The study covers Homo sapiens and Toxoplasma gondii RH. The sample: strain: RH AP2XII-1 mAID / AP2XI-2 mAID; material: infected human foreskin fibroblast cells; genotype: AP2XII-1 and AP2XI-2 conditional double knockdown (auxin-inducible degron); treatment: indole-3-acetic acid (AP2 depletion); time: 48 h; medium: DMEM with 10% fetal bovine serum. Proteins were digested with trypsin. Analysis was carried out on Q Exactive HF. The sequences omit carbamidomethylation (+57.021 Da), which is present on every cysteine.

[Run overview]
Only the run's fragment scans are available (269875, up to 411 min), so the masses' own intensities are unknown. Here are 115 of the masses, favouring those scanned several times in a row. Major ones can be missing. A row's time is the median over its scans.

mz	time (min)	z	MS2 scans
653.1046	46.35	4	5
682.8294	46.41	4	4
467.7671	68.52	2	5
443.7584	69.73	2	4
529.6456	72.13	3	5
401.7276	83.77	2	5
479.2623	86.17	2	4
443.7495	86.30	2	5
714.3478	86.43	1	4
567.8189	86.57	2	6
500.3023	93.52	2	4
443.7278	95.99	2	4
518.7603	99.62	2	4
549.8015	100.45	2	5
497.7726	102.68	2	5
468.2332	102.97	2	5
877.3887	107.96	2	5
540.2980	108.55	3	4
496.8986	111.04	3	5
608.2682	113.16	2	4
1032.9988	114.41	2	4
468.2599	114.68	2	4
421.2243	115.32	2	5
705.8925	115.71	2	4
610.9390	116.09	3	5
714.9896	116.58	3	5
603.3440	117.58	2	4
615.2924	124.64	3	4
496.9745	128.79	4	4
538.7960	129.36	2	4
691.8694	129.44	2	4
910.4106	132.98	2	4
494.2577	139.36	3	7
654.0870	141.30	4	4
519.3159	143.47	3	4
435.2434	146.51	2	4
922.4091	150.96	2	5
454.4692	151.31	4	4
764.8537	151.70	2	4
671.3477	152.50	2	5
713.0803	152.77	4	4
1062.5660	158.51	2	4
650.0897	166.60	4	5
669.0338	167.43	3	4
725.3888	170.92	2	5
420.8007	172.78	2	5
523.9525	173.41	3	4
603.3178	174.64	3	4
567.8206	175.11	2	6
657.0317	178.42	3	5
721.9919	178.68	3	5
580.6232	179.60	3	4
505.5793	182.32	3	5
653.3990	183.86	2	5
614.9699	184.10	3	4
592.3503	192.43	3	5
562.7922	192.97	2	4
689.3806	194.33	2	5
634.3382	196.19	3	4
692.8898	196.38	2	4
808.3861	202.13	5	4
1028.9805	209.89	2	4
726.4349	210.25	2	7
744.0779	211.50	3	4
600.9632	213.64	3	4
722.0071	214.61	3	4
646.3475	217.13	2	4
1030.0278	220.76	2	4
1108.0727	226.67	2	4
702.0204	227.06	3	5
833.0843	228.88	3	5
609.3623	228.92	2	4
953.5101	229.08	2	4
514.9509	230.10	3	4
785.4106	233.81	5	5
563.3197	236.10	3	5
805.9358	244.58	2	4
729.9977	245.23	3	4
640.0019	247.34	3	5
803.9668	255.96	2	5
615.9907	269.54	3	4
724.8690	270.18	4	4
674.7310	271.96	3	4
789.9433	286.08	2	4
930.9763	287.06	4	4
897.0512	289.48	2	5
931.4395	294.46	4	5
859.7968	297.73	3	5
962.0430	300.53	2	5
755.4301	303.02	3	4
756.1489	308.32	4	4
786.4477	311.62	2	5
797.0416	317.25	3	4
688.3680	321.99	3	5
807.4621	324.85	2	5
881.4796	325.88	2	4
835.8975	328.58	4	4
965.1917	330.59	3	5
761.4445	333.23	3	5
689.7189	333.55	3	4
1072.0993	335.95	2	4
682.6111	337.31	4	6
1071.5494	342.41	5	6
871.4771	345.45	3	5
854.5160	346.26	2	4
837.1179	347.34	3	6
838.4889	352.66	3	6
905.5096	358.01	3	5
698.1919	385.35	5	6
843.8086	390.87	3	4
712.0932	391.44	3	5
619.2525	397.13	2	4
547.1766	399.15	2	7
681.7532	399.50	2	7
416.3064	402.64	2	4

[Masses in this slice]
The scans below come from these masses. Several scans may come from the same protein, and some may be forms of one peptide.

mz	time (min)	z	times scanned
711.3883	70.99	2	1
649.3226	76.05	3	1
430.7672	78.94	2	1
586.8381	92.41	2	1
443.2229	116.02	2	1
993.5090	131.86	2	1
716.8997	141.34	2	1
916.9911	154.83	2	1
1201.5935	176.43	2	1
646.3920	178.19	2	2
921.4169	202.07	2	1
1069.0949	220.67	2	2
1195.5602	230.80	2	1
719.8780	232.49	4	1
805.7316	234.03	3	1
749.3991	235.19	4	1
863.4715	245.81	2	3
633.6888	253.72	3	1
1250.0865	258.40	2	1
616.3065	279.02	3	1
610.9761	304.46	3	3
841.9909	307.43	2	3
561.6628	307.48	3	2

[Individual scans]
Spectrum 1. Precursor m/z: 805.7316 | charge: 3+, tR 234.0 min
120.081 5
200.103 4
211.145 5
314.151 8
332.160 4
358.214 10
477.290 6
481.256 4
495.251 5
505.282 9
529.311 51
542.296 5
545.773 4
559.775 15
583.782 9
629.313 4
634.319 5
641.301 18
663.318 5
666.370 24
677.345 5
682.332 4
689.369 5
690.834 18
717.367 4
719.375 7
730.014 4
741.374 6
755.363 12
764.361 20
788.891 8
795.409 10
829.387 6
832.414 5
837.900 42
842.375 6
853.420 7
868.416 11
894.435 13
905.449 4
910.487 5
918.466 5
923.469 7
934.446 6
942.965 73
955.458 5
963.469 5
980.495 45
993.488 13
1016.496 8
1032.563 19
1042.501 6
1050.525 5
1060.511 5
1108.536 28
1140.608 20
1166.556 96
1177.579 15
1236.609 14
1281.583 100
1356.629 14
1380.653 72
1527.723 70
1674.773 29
Suggested sequence: AQPSFPLFFVDGEGQEHPSLGR
Confidence: almost certain
Lower-ranked matches: nothing close
Source protein: Rhoptry neck protein 8 (TGRH88_017600, B7UDF2, Toxoplasma gondii)
Matched peaks: 1281.583 [y12]; 1166.556 [y11]; 942.965 [y17^2]; 1380.653 [y13]; 1527.723 [y14]; 529.311 [y5]; 980.495 [y9]; 837.900 [y15^2]; 1674.773 [y15]; 1108.536 [y20^2]; 666.370 [y6]; 764.361 [y14^2]; 641.301 [y12^2]; 690.834 [y13^2]; 894.435 [y16^2]; 755.363 [y14-H2O^2]; 358.214 [int. FPL]; 795.409 [y7]; 583.782 [y11^2]; 505.282 [int. FPLF]; 1016.496 [y18^2]; 314.151 [int. PSF-H2O]; 923.469 [y8]; 719.375 [int. PLFFVD]; 934.446 [y17-NH3^2]; 829.387 [y15-NH3^2]; 689.369 [int. PSFPLF]; 963.469 [y9-NH3]; 211.145 [int. PL]; 542.296 [int. PSFPL]; 120.081 [imm F]; 200.103 [b2]; 905.449 [y8-H2O]; 332.160 [int. PSF]

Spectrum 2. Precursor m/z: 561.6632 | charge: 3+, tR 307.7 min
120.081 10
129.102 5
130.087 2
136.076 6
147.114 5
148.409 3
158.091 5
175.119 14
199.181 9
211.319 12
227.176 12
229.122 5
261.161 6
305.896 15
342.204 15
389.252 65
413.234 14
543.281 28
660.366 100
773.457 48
Suggested sequence: LLDLASPVTIVGDLTR
Confidence: highly likely
Lower-ranked matches: nothing close
Source protein: Rhoptry neck protein 8 (TGRH88_017600, B7UDF2, Toxoplasma gondii)
Matched peaks: 660.366 [y6]; 389.252 [y3]; 773.457 [y7]; 342.204 [b3]; 175.119 [y1]; 227.176 [b2]; 199.181 [a2]; 158.091 [y1-NH3]

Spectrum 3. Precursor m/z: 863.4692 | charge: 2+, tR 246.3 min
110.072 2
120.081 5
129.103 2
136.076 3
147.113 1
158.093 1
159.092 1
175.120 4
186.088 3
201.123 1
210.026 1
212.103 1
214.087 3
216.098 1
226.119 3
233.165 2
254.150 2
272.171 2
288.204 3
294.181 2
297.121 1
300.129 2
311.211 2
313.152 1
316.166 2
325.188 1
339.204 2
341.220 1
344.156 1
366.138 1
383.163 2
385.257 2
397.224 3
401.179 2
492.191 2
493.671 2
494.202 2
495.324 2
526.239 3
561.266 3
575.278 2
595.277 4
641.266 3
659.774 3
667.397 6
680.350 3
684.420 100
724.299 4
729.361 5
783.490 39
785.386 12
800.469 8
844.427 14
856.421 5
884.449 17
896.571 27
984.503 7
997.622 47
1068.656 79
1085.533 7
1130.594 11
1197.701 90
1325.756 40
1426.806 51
Suggested sequence: NANTQEATLVPWLLR
Confidence: almost certain
Lower-ranked matches: nothing close
Source protein: Rhoptry neck protein 8 (TGRH88_017600, B7UDF2, Toxoplasma gondii)
Matched peaks: 684.420 [y5]; 1197.701 [y10]; 1068.656 [y9]; 1426.806 [y12]; 997.622 [y8]; 1325.756 [y11]; 783.490 [y6]; 896.571 [y7]; 667.397 [y5-NH3]; 175.120 [y1]; 397.224 [int. PWL]; 186.088 [b2]; 288.204 [y2]; 401.179 [b4]; 300.129 [b3]; 216.098 [int. NT]; 158.093 [a2]; 344.156 [int. NTQ]; 159.092 [imm W]

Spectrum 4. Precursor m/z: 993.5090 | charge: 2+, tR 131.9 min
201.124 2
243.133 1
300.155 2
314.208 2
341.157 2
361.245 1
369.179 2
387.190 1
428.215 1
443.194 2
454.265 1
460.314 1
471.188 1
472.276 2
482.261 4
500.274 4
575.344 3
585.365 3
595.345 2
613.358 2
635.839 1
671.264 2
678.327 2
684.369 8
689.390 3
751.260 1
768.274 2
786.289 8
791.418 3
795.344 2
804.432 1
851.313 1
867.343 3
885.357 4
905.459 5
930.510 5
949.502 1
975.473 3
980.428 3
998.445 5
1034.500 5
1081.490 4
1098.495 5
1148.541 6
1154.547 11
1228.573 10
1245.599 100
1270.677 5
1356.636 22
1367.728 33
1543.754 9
Suggested sequence: SLIEGLQPNENTDDVLTK
Confidence: almost certain
Lower-ranked matches: nothing close
Source protein: Rhoptry neck protein 8 (TGRH88_017600, B7UDF2, Toxoplasma gondii)
Matched peaks: 1245.599 [y11]; 1356.636 [y12-NH3]; 1228.573 [y11-NH3]; 1543.754 [y14]; 1148.541 [y10]; 905.459 [y8]; 1034.500 [y9]; 482.261 [b5-H2O]; 500.274 [b5]; 575.344 [y5]; 585.365 [a6]; 791.418 [y7]; 671.264 [int. PNENTD]; 300.155 [int. IEG]; 201.124 [b2]; 595.345 [b6-H2O]; 678.327 [y12-H2O^2]; 472.276 [a5]; 613.358 [b6]; 314.208 [b3]; 460.314 [y4]; 243.133 [int. IE]; 361.245 [y3]; 428.215 [int. EGLQ]

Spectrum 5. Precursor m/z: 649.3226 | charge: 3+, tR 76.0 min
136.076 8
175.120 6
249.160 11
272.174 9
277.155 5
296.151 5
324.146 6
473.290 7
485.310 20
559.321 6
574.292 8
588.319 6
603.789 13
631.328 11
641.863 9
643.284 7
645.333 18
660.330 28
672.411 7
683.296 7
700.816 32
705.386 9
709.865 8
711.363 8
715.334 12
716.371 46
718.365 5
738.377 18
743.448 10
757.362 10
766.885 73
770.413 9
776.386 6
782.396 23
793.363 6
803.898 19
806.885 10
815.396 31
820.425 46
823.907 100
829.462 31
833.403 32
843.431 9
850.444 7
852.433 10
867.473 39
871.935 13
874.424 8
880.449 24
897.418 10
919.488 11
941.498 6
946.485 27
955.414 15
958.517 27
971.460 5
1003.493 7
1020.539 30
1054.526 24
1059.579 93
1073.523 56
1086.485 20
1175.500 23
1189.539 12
Suggested sequence: DALNGGVLGEEYYHRPR
Confidence: almost certain
Lower-ranked matches: nothing close
Source protein: Rhoptry neck protein 8 (TGRH88_017600, B7UDF2, Toxoplasma gondii)
Matched peaks: 823.907 [y14^2]; 766.885 [y13^2]; 815.396 [y14-NH3^2]; 660.330 [y10^2]; 880.449 [y15^2]; 738.377 [y12^2]; 603.789 [y9^2]; 871.935 [y15-NH3^2]; 1189.539 [y9-NH3]; 272.174 [y2]; 711.363 [y5-NH3]; 709.865 [y11^2]; 874.424 [y6-NH3]; 136.076 [imm Y]; 175.120 [y1]

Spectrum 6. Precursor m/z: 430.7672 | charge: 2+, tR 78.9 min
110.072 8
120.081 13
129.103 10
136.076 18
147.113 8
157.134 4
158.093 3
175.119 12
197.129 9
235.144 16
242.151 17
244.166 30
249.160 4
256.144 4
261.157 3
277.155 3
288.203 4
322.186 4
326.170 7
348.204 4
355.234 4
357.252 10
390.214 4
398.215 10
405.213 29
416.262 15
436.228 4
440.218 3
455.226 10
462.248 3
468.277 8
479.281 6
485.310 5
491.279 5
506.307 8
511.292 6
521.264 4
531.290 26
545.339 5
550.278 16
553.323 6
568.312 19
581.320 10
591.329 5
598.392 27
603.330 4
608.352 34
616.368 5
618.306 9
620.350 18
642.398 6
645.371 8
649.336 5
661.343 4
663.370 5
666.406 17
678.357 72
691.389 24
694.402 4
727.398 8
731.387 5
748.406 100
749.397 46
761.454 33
Suggested sequence: VYIQIPK
Confidence: almost certain
Lower-ranked matches: nothing close
Source protein: Rhoptry neck protein 8 (TGRH88_017600, B7UDF2, Toxoplasma gondii)
Matched peaks: 761.454 [y6]; 244.166 [y2]; 598.392 [y5]; 136.076 [imm Y]; 235.144 [a2]; 357.252 [y3]; 129.103 [y1-H2O]; 147.113 [y1]; 485.310 [y4]
Another precursor seems to contribute: KNPDLVVLVHPLHNK, 4+, precursor 431.51. Ions: 261.157 [y2]; 398.215 [y3]; 455.226 [b4]; 568.312 [b5]; 608.352 [y5]

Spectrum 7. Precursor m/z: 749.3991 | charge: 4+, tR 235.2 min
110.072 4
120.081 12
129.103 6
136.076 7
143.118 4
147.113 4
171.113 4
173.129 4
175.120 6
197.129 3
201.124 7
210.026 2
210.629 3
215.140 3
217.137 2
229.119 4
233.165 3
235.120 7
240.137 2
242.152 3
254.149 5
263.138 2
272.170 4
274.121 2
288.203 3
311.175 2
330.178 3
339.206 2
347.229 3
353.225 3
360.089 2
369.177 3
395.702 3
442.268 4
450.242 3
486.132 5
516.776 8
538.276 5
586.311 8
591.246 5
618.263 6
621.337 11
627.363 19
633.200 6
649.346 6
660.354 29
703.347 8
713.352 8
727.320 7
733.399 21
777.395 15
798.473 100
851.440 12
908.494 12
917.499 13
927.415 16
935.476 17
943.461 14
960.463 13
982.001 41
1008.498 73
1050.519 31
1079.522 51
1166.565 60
Suggested sequence: GLASLLKDPHAFVTHLQSAGGFSPTDTVK
Confidence: highly likely
Lower-ranked matches: nothing close
Source protein: Rhoptry neck protein 8 (TGRH88_017600, B7UDF2, Toxoplasma gondii)
Matched peaks: 798.473 [b8]; 1008.498 [y10]; 1166.565 [y12]; 1079.522 [y11]; 982.001 [y19^2]; 1050.519 [y20^2]; 660.354 [y6]; 120.081 [imm F]; 235.120 [int. PH]; 201.124 [int. SL]; 129.103 [y1-H2O]; 147.113 [y1]; 143.118 [a2]; 110.072 [imm H]; 173.129 [int. SL-CO]; 442.268 [b5]; 171.113 [b2]; 347.229 [y3]; 242.152 [b3]; 311.175 [b4-H2O]

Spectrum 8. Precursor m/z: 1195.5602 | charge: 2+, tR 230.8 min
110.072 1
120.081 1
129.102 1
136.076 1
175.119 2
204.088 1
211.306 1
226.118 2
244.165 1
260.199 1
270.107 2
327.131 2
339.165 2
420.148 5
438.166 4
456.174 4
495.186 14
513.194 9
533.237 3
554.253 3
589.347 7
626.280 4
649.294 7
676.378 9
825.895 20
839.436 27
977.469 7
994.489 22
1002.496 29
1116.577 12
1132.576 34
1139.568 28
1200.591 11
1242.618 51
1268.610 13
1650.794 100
Suggested sequence: [Gln->pyro-Glu]-QGGETGLNPGDIEHYYSPLFGR
Confidence: almost certain
Lower-ranked matches: nothing close
Source protein: Rhoptry neck protein 8 (TGRH88_017600, B7UDF2, Toxoplasma gondii)
Matched peaks: 1650.794 [y14]; 1002.496 [y8]; 1139.568 [y9]; 839.436 [y7]; 825.895 [y14^2]; 495.186 [b6-H2O]; 1268.610 [y10]; 676.378 [y6]; 513.194 [b6]; 589.347 [y5]; 649.294 [int. PGDIEH]; 438.166 [b5-H2O]; 626.280 [b7]; 456.174 [b5]; 175.119 [y1]; 270.107 [int. PGD]; 120.081 [imm F]; 136.076 [imm Y]; 110.072 [imm H]

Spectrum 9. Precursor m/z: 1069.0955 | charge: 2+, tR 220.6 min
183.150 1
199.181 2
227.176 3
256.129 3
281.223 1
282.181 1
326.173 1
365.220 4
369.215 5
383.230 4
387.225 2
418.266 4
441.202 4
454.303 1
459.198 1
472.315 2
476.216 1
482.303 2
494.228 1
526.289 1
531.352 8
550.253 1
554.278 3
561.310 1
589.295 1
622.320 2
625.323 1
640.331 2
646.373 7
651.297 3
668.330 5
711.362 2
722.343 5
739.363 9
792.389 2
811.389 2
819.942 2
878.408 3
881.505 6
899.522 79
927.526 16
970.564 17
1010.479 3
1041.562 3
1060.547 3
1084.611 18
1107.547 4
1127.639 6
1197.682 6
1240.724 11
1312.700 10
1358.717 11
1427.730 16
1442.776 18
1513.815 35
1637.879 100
Suggested sequence: LLSSVPIDDLNAPGVDIGTLK
Confidence: almost certain
Lower-ranked matches: nothing close
Source protein: Rhoptry neck protein 8 (TGRH88_017600, B7UDF2, Toxoplasma gondii)
Matched peaks: 1637.879 [y16]; 899.522 [y9]; 1084.611 [y11]; 970.564 [y10]; 1427.730 [y14]; 1312.700 [y13]; 531.352 [y5]; 646.373 [y6]; 881.505 [y9-H2O]; 1197.682 [y12]; 668.330 [int. PIDDLN]; 383.230 [b4-H2O]; 441.202 [int. PIDD]; 418.266 [y4]; 227.176 [b2]; 199.181 [a2]; 387.225 [int. LSSV]; 482.303 [b5-H2O]; 326.173 [int. PID]

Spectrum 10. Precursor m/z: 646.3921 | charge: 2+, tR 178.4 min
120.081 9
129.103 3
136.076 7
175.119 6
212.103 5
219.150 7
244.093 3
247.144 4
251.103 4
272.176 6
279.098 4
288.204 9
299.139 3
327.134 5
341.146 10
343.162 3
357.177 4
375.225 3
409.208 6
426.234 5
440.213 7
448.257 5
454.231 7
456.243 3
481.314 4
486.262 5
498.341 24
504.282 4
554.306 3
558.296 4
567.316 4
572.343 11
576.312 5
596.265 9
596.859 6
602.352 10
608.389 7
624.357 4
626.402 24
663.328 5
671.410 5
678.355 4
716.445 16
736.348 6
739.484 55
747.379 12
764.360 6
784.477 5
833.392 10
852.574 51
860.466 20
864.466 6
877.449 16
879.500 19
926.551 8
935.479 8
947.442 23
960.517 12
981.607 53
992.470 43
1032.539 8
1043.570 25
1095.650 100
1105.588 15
Suggested sequence: VPNELLQPLLR
Confidence: almost certain
Lower-ranked matches: nothing close
Source protein: Rhoptry neck protein 8 (TGRH88_017600, B7UDF2, Toxoplasma gondii)
Matched peaks: 1095.650 [y9]; 739.484 [y6]; 981.607 [y8]; 852.574 [y7]; 626.402 [y5]; 498.341 [y4]; 341.146 [int. PNE]; 288.204 [y2]; 454.231 [int. PNEL]; 440.213 [b4]; 175.119 [y1]; 596.859 [y10^2]; 212.103 [int. PN]; 357.177 [int. NEL]; 567.316 [int. PNELL]; 481.314 [y4-NH3]; 244.093 [int. NE]

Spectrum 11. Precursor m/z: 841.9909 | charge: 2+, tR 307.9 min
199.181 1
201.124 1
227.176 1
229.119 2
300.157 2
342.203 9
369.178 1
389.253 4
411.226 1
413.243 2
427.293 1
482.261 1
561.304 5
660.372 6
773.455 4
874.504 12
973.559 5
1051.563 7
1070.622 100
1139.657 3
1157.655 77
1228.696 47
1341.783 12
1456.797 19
The same neutral mass as scan 2, at another charge and at about the same time. Recurring here: scan 2's b2, b3, y3, y6 and y7.
Suggested sequence: LLDLASPVTIVGDLTR
Confidence: almost certain
Lower-ranked matches: nothing close
Source protein: Rhoptry neck protein 8 (TGRH88_017600, B7UDF2, Toxoplasma gondii)
Matched peaks: 1070.622 [y10]; 1157.655 [y11]; 1228.696 [y12]; 1456.797 [y14]; 874.504 [y8]; 1341.783 [y13]; 342.203 [b3]; 660.372 [y6]; 973.559 [y9]; 561.304 [y5]; 389.253 [y3]; 773.455 [y7]; 1139.657 [y11-H2O]; 300.157 [int. DLA]; 413.243 [int. LDLA]; 229.119 [int. LD]; 199.181 [a2]; 227.176 [b2]; 201.124 [int. VT]

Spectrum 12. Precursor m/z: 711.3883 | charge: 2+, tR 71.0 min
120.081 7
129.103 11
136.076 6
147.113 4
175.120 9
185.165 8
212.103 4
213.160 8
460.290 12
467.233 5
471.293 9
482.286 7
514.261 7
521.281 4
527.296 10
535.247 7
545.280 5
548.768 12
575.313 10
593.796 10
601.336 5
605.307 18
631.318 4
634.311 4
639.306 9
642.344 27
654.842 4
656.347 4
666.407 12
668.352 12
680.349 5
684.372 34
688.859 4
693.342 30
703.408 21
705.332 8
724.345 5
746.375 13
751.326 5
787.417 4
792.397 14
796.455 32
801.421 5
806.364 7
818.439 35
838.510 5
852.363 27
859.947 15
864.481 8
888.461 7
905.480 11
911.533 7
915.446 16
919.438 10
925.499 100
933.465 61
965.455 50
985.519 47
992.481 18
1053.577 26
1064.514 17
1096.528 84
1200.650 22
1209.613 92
Suggested sequence: LVLYDDKDTALR
Confidence: almost certain
Lower-ranked matches: nothing close
Source protein: Rhoptry neck protein 8 (TGRH88_017600, B7UDF2, Toxoplasma gondii)
Matched peaks: 1209.613 [y10]; 1096.528 [y9]; 933.465 [y8]; 818.439 [y7]; 703.408 [y6]; 605.307 [y10^2]; 915.446 [y8-H2O]; 548.768 [y9^2]; 460.290 [y4]; 575.313 [y5]; 175.120 [y1]; 471.293 [b4-H2O]; 185.165 [a2]; 213.160 [b2]; 136.076 [imm Y]; 467.233 [y8^2]; 801.421 [y7-NH3]; 654.842 [y11^2]

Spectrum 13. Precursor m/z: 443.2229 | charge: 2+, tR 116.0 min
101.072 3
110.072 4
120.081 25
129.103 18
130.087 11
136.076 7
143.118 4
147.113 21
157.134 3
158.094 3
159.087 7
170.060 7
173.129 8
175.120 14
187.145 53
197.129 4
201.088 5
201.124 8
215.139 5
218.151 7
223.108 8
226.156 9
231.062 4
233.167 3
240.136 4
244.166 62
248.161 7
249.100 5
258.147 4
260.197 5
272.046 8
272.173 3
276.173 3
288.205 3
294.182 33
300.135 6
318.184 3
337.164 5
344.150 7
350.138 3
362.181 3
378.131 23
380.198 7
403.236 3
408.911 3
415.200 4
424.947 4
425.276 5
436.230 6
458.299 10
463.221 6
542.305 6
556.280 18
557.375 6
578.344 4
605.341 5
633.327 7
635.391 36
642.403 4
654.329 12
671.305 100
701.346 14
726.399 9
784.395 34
Suggested sequence: TLDDFFK
Confidence: almost certain
Lower-ranked matches: nothing close
Source protein: Rhoptry neck protein 8 (TGRH88_017600, B7UDF2, Toxoplasma gondii)
Matched peaks: 671.305 [y5]; 187.145 [a2]; 784.395 [y6]; 294.182 [y2]; 120.081 [imm F]; 378.131 [int. DDF]; 147.113 [y1]; 129.103 [y1-H2O]; 556.280 [y4]; 130.087 [y1-NH3]; 215.139 [b2]; 231.062 [int. DD]; 197.129 [b2-H2O]; 276.173 [y2-H2O]

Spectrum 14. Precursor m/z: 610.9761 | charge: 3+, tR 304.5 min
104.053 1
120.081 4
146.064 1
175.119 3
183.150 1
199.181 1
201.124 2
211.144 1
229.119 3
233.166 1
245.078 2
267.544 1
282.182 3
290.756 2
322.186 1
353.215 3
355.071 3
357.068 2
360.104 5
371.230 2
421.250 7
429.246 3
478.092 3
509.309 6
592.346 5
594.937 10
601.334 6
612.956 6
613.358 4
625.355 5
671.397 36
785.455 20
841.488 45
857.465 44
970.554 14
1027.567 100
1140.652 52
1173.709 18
Suggested sequence: MSDEDLLGIADHLVFR
Confidence: almost certain
Lower-ranked matches: nothing close
Source protein: Rhoptry neck protein 8 (TGRH88_017600, B7UDF2, Toxoplasma gondii)
Matched peaks: 1027.567 [y9]; 1140.652 [y10]; 857.465 [y7]; 671.397 [y5]; 970.554 [y8]; 421.250 [y3]; 360.104 [int. DED]; 120.081 [imm F]; 175.119 [y1]; 229.119 [int. DL]; 245.078 [int. DE]; 201.124 [int. DL-CO]; 322.186 [y2]; 104.053 [imm M]

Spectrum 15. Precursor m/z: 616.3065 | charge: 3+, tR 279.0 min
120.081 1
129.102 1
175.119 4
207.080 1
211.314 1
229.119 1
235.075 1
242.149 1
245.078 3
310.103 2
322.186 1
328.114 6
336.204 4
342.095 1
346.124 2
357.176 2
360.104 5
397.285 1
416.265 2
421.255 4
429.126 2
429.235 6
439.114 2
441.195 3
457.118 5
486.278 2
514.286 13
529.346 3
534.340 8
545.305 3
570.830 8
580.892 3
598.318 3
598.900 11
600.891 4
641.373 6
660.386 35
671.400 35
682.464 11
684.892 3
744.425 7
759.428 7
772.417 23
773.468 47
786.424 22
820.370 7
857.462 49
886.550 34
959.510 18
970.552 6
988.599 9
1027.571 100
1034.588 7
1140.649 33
Relative to scan 14, this peptide measures about 15.99 Da heavier. The peaks in common include that scan's y1, y2, y3, y5, y7, y8, y9 and y10.
Suggested sequence: M[Oxidation]SDEDLLGIADHLVFR
Confidence: almost certain
Lower-ranked matches: nothing close
Source protein: Rhoptry neck protein 8 (TGRH88_017600, B7UDF2, Toxoplasma gondii)
Matched peaks: 1027.571 [y9]; 857.462 [y7]; 671.400 [y5]; 1140.649 [y10]; 786.424 [y6]; 514.286 [y9^2]; 534.340 [y4]; 570.830 [y10^2]; 429.235 [y7^2]; 970.552 [y8]; 360.104 [int. DED]; 421.255 [y3]; 336.204 [y5^2]; 175.119 [y1]; 684.892 [y12^2]; 245.078 [int. DE]; 357.176 [int. GIAD]; 120.081 [imm F]; 235.075 [b2]; 322.186 [y2]; 229.119 [int. DL]; 342.095 [int. DED-H2O]; 242.149 [int. GIA]; 207.080 [a2]

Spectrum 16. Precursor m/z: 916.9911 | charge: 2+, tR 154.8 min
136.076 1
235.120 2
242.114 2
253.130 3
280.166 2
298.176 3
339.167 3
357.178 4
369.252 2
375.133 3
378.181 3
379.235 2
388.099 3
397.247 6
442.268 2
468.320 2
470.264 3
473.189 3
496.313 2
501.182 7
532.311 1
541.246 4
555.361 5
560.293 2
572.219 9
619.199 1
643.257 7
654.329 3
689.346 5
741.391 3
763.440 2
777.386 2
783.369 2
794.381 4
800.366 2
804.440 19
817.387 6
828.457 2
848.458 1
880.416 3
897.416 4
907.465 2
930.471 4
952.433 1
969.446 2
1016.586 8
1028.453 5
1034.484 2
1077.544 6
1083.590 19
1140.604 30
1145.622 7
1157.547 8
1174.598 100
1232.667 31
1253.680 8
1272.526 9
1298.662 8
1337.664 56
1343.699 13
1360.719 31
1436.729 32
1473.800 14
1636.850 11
Suggested sequence: VPTVVYPFLQGQGQGSR
Confidence: almost certain
Lower-ranked matches: nothing close
Source protein: Rhoptry neck protein 8 (TGRH88_017600, B7UDF2, Toxoplasma gondii)
Matched peaks: 1174.598 [y11]; 1337.664 [y12]; 1436.729 [y13]; 1636.850 [y15]; 1016.586 [b9]; 397.247 [b4]; 1077.544 [y10]; 817.387 [y8]; 930.471 [y9]; 298.176 [b3]; 280.166 [b3-H2O]; 369.252 [a4]; 496.313 [b5]; 800.366 [y8-NH3]; 468.320 [a5]; 379.235 [b4-H2O]; 136.076 [imm Y]
Another precursor seems to contribute: SPTAIQSEVLPYALQGR, 2+, precursor 915.49. Ions: 357.178 [b4]; 470.264 [b5]; 804.440 [y7]; 1232.667 [y11]; 1360.719 [y12]; 1473.800 [y13]

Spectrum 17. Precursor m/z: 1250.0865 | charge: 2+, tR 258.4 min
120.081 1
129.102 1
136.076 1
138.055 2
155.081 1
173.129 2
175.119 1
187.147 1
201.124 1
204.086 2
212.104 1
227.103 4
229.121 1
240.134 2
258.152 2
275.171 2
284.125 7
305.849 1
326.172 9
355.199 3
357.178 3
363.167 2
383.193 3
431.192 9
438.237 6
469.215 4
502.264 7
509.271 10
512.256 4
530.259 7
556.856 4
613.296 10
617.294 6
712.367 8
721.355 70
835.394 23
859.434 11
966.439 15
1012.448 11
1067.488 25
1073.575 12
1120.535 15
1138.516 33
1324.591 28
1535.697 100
Suggested sequence: SIFGPEVFSPNWATMNPDAYQK
Confidence: almost certain
Lower-ranked matches: nothing close
Source protein: Rhoptry neck protein 8 (TGRH88_017600, B7UDF2, Toxoplasma gondii)
Matched peaks: 1535.697 [y13]; 721.355 [y6]; 1138.516 [y10]; 1324.591 [y11]; 1067.488 [y9]; 835.394 [y7]; 966.439 [y8]; 859.434 [b8-H2O]; 509.271 [y4]; 613.296 [b6-H2O]; 431.192 [int. FGPE]; 326.172 [int. PEV]; 712.367 [b7-H2O]; 502.264 [b5]; 284.125 [int. GPE]; 438.237 [y3]; 227.103 [int. PE]; 383.193 [int. GPEV]; 275.171 [y2]; 363.167 [int. AYQ]; 173.129 [a2]; 120.081 [imm F]; 212.104 [int. PN]; 201.124 [b2]; 155.081 [int. GP]; 129.102 [y1-H2O]; 136.076 [imm Y]

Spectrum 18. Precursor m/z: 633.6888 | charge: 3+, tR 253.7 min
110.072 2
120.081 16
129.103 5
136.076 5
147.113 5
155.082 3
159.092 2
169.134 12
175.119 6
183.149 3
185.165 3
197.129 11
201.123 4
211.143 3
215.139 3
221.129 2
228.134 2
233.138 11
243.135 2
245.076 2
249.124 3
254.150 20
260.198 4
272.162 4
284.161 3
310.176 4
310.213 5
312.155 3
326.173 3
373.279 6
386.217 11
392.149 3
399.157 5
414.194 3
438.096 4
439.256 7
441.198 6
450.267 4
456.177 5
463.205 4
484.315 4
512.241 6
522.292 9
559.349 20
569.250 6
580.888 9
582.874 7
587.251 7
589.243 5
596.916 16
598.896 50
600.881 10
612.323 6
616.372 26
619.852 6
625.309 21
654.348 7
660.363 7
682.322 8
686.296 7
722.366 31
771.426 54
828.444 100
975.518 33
Suggested sequence: ATVIPVIETFGPDGELLK
Confidence: highly likely
Lower-ranked matches: nothing close
Source protein: Rhoptry neck protein 8 (TGRH88_017600, B7UDF2, Toxoplasma gondii)
Matched peaks: 828.444 [y8]; 771.426 [y7]; 975.518 [y9]; 559.349 [y5]; 254.150 [b3-H2O]; 120.081 [imm F]; 169.134 [int. PV-CO]; 197.129 [int. PV]; 386.217 [y7^2]; 439.256 [int. PVIE]; 373.279 [y3]; 129.103 [y1-H2O]; 147.113 [y1]; 310.213 [int. VIP]; 272.162 [b3]; 201.123 [int. TV]; 484.315 [y4-H2O]; 260.198 [y2]; 249.124 [int. TF]; 211.143 [int. IP]; 183.149 [int. IP-CO]; 215.139 [int. IE-CO]; 155.082 [b2-H2O]; 243.135 [int. IE]; 221.129 [int. TF-CO]

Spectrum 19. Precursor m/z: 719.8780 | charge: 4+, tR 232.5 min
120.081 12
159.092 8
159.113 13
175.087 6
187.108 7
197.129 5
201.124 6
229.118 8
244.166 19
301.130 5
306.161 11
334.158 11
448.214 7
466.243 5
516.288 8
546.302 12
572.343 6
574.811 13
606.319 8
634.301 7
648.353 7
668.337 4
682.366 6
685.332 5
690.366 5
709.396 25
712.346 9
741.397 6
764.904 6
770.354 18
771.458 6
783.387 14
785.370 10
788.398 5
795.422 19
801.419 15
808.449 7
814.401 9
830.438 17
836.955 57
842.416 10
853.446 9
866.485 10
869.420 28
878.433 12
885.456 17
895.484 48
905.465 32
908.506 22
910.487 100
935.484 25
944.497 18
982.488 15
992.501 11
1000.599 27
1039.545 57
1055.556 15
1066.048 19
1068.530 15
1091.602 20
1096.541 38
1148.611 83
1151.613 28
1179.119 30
Suggested sequence: SVFWNLVERPGSNELGPVWHQSIPK
Confidence: highly likely
Lower-ranked matches: nothing close
Source protein: Rhoptry neck protein 8 (TGRH88_017600, B7UDF2, Toxoplasma gondii)
Matched peaks: 1148.611 [y10]; 895.484 [y7]; 1179.119 [y21^2]; 709.396 [y6]; 1091.602 [y9]; 244.166 [y2]; 982.488 [b18-H2O^2]; 159.113 [a2]; 574.811 [y10^2]; 120.081 [imm F]; 546.302 [y9^2]; 878.433 [b23^3]; 159.092 [imm W]; 606.319 [b10-NH3^2]; 634.301 [b5]; 187.108 [b2]; 572.343 [y5]; 466.243 [int. HQSI]

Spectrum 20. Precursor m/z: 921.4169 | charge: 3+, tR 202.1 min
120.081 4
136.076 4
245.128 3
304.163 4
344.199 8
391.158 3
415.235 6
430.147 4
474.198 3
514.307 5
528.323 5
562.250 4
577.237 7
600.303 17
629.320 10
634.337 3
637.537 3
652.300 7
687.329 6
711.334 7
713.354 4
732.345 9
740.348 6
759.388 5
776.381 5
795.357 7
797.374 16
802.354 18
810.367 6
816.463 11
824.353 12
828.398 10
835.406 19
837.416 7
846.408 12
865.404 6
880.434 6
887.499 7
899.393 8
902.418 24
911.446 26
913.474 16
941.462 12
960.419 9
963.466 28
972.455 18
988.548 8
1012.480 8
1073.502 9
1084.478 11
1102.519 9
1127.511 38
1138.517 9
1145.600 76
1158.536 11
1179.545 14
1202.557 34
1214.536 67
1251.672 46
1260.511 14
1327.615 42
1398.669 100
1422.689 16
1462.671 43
Suggested sequence: QFDINLDMYASPYTEAVDQQHM[Oxidation]K as its M+2 isotope
Confidence: highly likely
Lower-ranked matches: nothing close
Source protein: Rhoptry neck protein 8 (TGRH88_017600, B7UDF2, Toxoplasma gondii)
Matched peaks: 1398.669 [y12-CH4SO]; 1462.671 [y12]; 1202.557 [y10]; 972.455 [y8]; 802.354 [y6]; 846.408 [b7]; 1084.478 [y9-NH3]; 828.398 [b7-H2O]; 960.419 [b8-NH3]; 687.329 [y5]; 713.354 [b6-H2O]; 120.081 [imm F]; 136.076 [imm Y]; 391.158 [b3]

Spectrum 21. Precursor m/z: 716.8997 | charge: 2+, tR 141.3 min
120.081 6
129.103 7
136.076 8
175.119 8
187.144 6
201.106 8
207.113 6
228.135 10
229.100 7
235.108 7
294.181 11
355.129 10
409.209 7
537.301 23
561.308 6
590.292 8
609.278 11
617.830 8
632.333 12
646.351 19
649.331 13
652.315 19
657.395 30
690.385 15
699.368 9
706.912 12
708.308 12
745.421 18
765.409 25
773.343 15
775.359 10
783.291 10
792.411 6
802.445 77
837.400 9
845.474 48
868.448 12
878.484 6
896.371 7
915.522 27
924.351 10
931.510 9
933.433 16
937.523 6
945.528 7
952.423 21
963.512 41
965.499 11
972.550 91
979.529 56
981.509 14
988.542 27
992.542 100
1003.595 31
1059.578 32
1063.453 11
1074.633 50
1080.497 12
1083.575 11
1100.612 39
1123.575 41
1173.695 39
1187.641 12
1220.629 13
Suggested sequence: IVPMFSTPNVTVK
Confidence: highly likely
Lower-ranked matches: nothing close
Source protein: Rhoptry neck protein 8 (TGRH88_017600, B7UDF2, Toxoplasma gondii)
Matched peaks: 992.542 [y9]; 845.474 [y8]; 1123.575 [y10]; 657.395 [y6]; 1220.629 [y11]; 129.103 [y1-H2O]; 120.081 [imm F]

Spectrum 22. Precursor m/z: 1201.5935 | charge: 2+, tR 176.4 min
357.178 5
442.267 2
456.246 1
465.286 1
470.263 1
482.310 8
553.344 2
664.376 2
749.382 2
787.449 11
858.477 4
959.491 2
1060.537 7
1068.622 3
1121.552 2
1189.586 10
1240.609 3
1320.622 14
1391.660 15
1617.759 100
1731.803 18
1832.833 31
Suggested sequence: AGIDIVTNPEAMETGDAYAPPIR as its M+1 isotope
Confidence: almost certain
Lower-ranked matches: nothing close
Source protein: Rhoptry neck protein 8 (TGRH88_017600, B7UDF2, Toxoplasma gondii)
Matched peaks: 1617.759 [y15]; 1832.833 [y17]; 1731.803 [y16]; 1391.660 [y13]; 1320.622 [y12]; 787.449 [y7]; 1189.586 [y11]; 482.310 [y4]; 1060.537 [y10]; 357.178 [b4]; 959.491 [y9]; 442.267 [a5]; 553.344 [y5]; 470.263 [b5]; 465.286 [y4-NH3]

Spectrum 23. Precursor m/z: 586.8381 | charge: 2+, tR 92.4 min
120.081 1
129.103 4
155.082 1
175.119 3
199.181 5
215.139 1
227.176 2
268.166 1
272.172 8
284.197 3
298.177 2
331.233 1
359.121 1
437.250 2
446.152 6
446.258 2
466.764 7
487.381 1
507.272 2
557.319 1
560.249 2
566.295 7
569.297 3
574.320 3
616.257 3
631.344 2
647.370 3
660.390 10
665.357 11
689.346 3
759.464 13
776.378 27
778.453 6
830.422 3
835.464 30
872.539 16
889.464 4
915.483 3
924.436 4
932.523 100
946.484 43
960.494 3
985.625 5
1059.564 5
Suggested sequence: LLGISDQDIAK
Confidence: highly likely
Lower-ranked matches: nothing close
Source protein: Rhoptry neck protein 8 (TGRH88_017600, B7UDF2, Toxoplasma gondii)
Matched peaks: 946.484 [y9]; 776.378 [y7]; 446.152 [int. SDQD]; 199.181 [a2]; 1059.564 [y10]; 889.464 [y8]; 129.103 [y1-H2O]; 689.346 [y6]; 574.320 [y5]; 284.197 [b3]; 227.176 [b2]; 446.258 [y4]; 359.121 [int. DQD]; 331.233 [y3]

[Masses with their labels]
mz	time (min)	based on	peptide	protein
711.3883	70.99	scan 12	LVLYDDKDTALR	Rhoptry neck protein 8 (B7UDF2)
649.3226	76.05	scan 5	DALNGGVLGEEYYHRPR	Rhoptry neck protein 8 (B7UDF2)
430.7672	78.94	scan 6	VYIQIPK	Rhoptry neck protein 8 (B7UDF2)
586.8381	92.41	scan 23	LLGISDQDIAK	Rhoptry neck protein 8 (B7UDF2)
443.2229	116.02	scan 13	TLDDFFK	Rhoptry neck protein 8 (B7UDF2)
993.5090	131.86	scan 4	SLIEGLQPNENTDDVLTK	Rhoptry neck protein 8 (B7UDF2)
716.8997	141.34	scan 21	IVPMFSTPNVTVK	Rhoptry neck protein 8 (B7UDF2)
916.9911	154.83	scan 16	VPTVVYPFLQGQGQGSR	Rhoptry neck protein 8 (B7UDF2)
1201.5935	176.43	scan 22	AGIDIVTNPEAMETGDAYAPPIR as its M+1 isotope	Rhoptry neck protein 8 (B7UDF2)
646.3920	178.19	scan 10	VPNELLQPLLR	Rhoptry neck protein 8 (B7UDF2)
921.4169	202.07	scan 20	QFDINLDMYASPYTEAVDQQHM[Oxidation]K as its M+2 isotope	Rhoptry neck protein 8 (B7UDF2)
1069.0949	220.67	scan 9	LLSSVPIDDLNAPGVDIGTLK	Rhoptry neck protein 8 (B7UDF2)
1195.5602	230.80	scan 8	[Gln->pyro-Glu]-QGGETGLNPGDIEHYYSPLFGR	Rhoptry neck protein 8 (B7UDF2)
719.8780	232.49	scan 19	SVFWNLVERPGSNELGPVWHQSIPK	Rhoptry neck protein 8 (B7UDF2)
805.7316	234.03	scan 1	AQPSFPLFFVDGEGQEHPSLGR	Rhoptry neck protein 8 (B7UDF2)
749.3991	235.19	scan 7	GLASLLKDPHAFVTHLQSAGGFSPTDTVK	Rhoptry neck protein 8 (B7UDF2)
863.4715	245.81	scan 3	NANTQEATLVPWLLR	Rhoptry neck protein 8 (B7UDF2)
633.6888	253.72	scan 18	ATVIPVIETFGPDGELLK	Rhoptry neck protein 8 (B7UDF2)
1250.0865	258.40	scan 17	SIFGPEVFSPNWATMNPDAYQK	Rhoptry neck protein 8 (B7UDF2)
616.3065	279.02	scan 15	M[Oxidation]SDEDLLGIADHLVFR	Rhoptry neck protein 8 (B7UDF2)
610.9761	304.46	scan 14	MSDEDLLGIADHLVFR	Rhoptry neck protein 8 (B7UDF2)
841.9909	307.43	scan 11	LLDLASPVTIVGDLTR	Rhoptry neck protein 8 (B7UDF2)
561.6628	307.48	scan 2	LLDLASPVTIVGDLTR	Rhoptry neck protein 8 (B7UDF2)

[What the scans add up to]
- Scans 1, 2, 3, 4, 5, 6, 7, 8, 9, 10, 11, 12, 13, 14, 15, 16, 17, 18, 19, 20, 21, 22 and 23: 21 peptides of Rhoptry neck protein 8 (TGRH88_017600, B7UDF2, Toxoplasma gondii). These scans cover residues 225-245, 277-307, 384-405, 676-693, 726-759, 829-844, 855-876, 920-926, 938-972, 1308-1336, 1547-1564, 1568-1578, 1738-1762, 1799-1821, 1856-1862, 1915-1936 and 2004-2027 of its 2980 residues.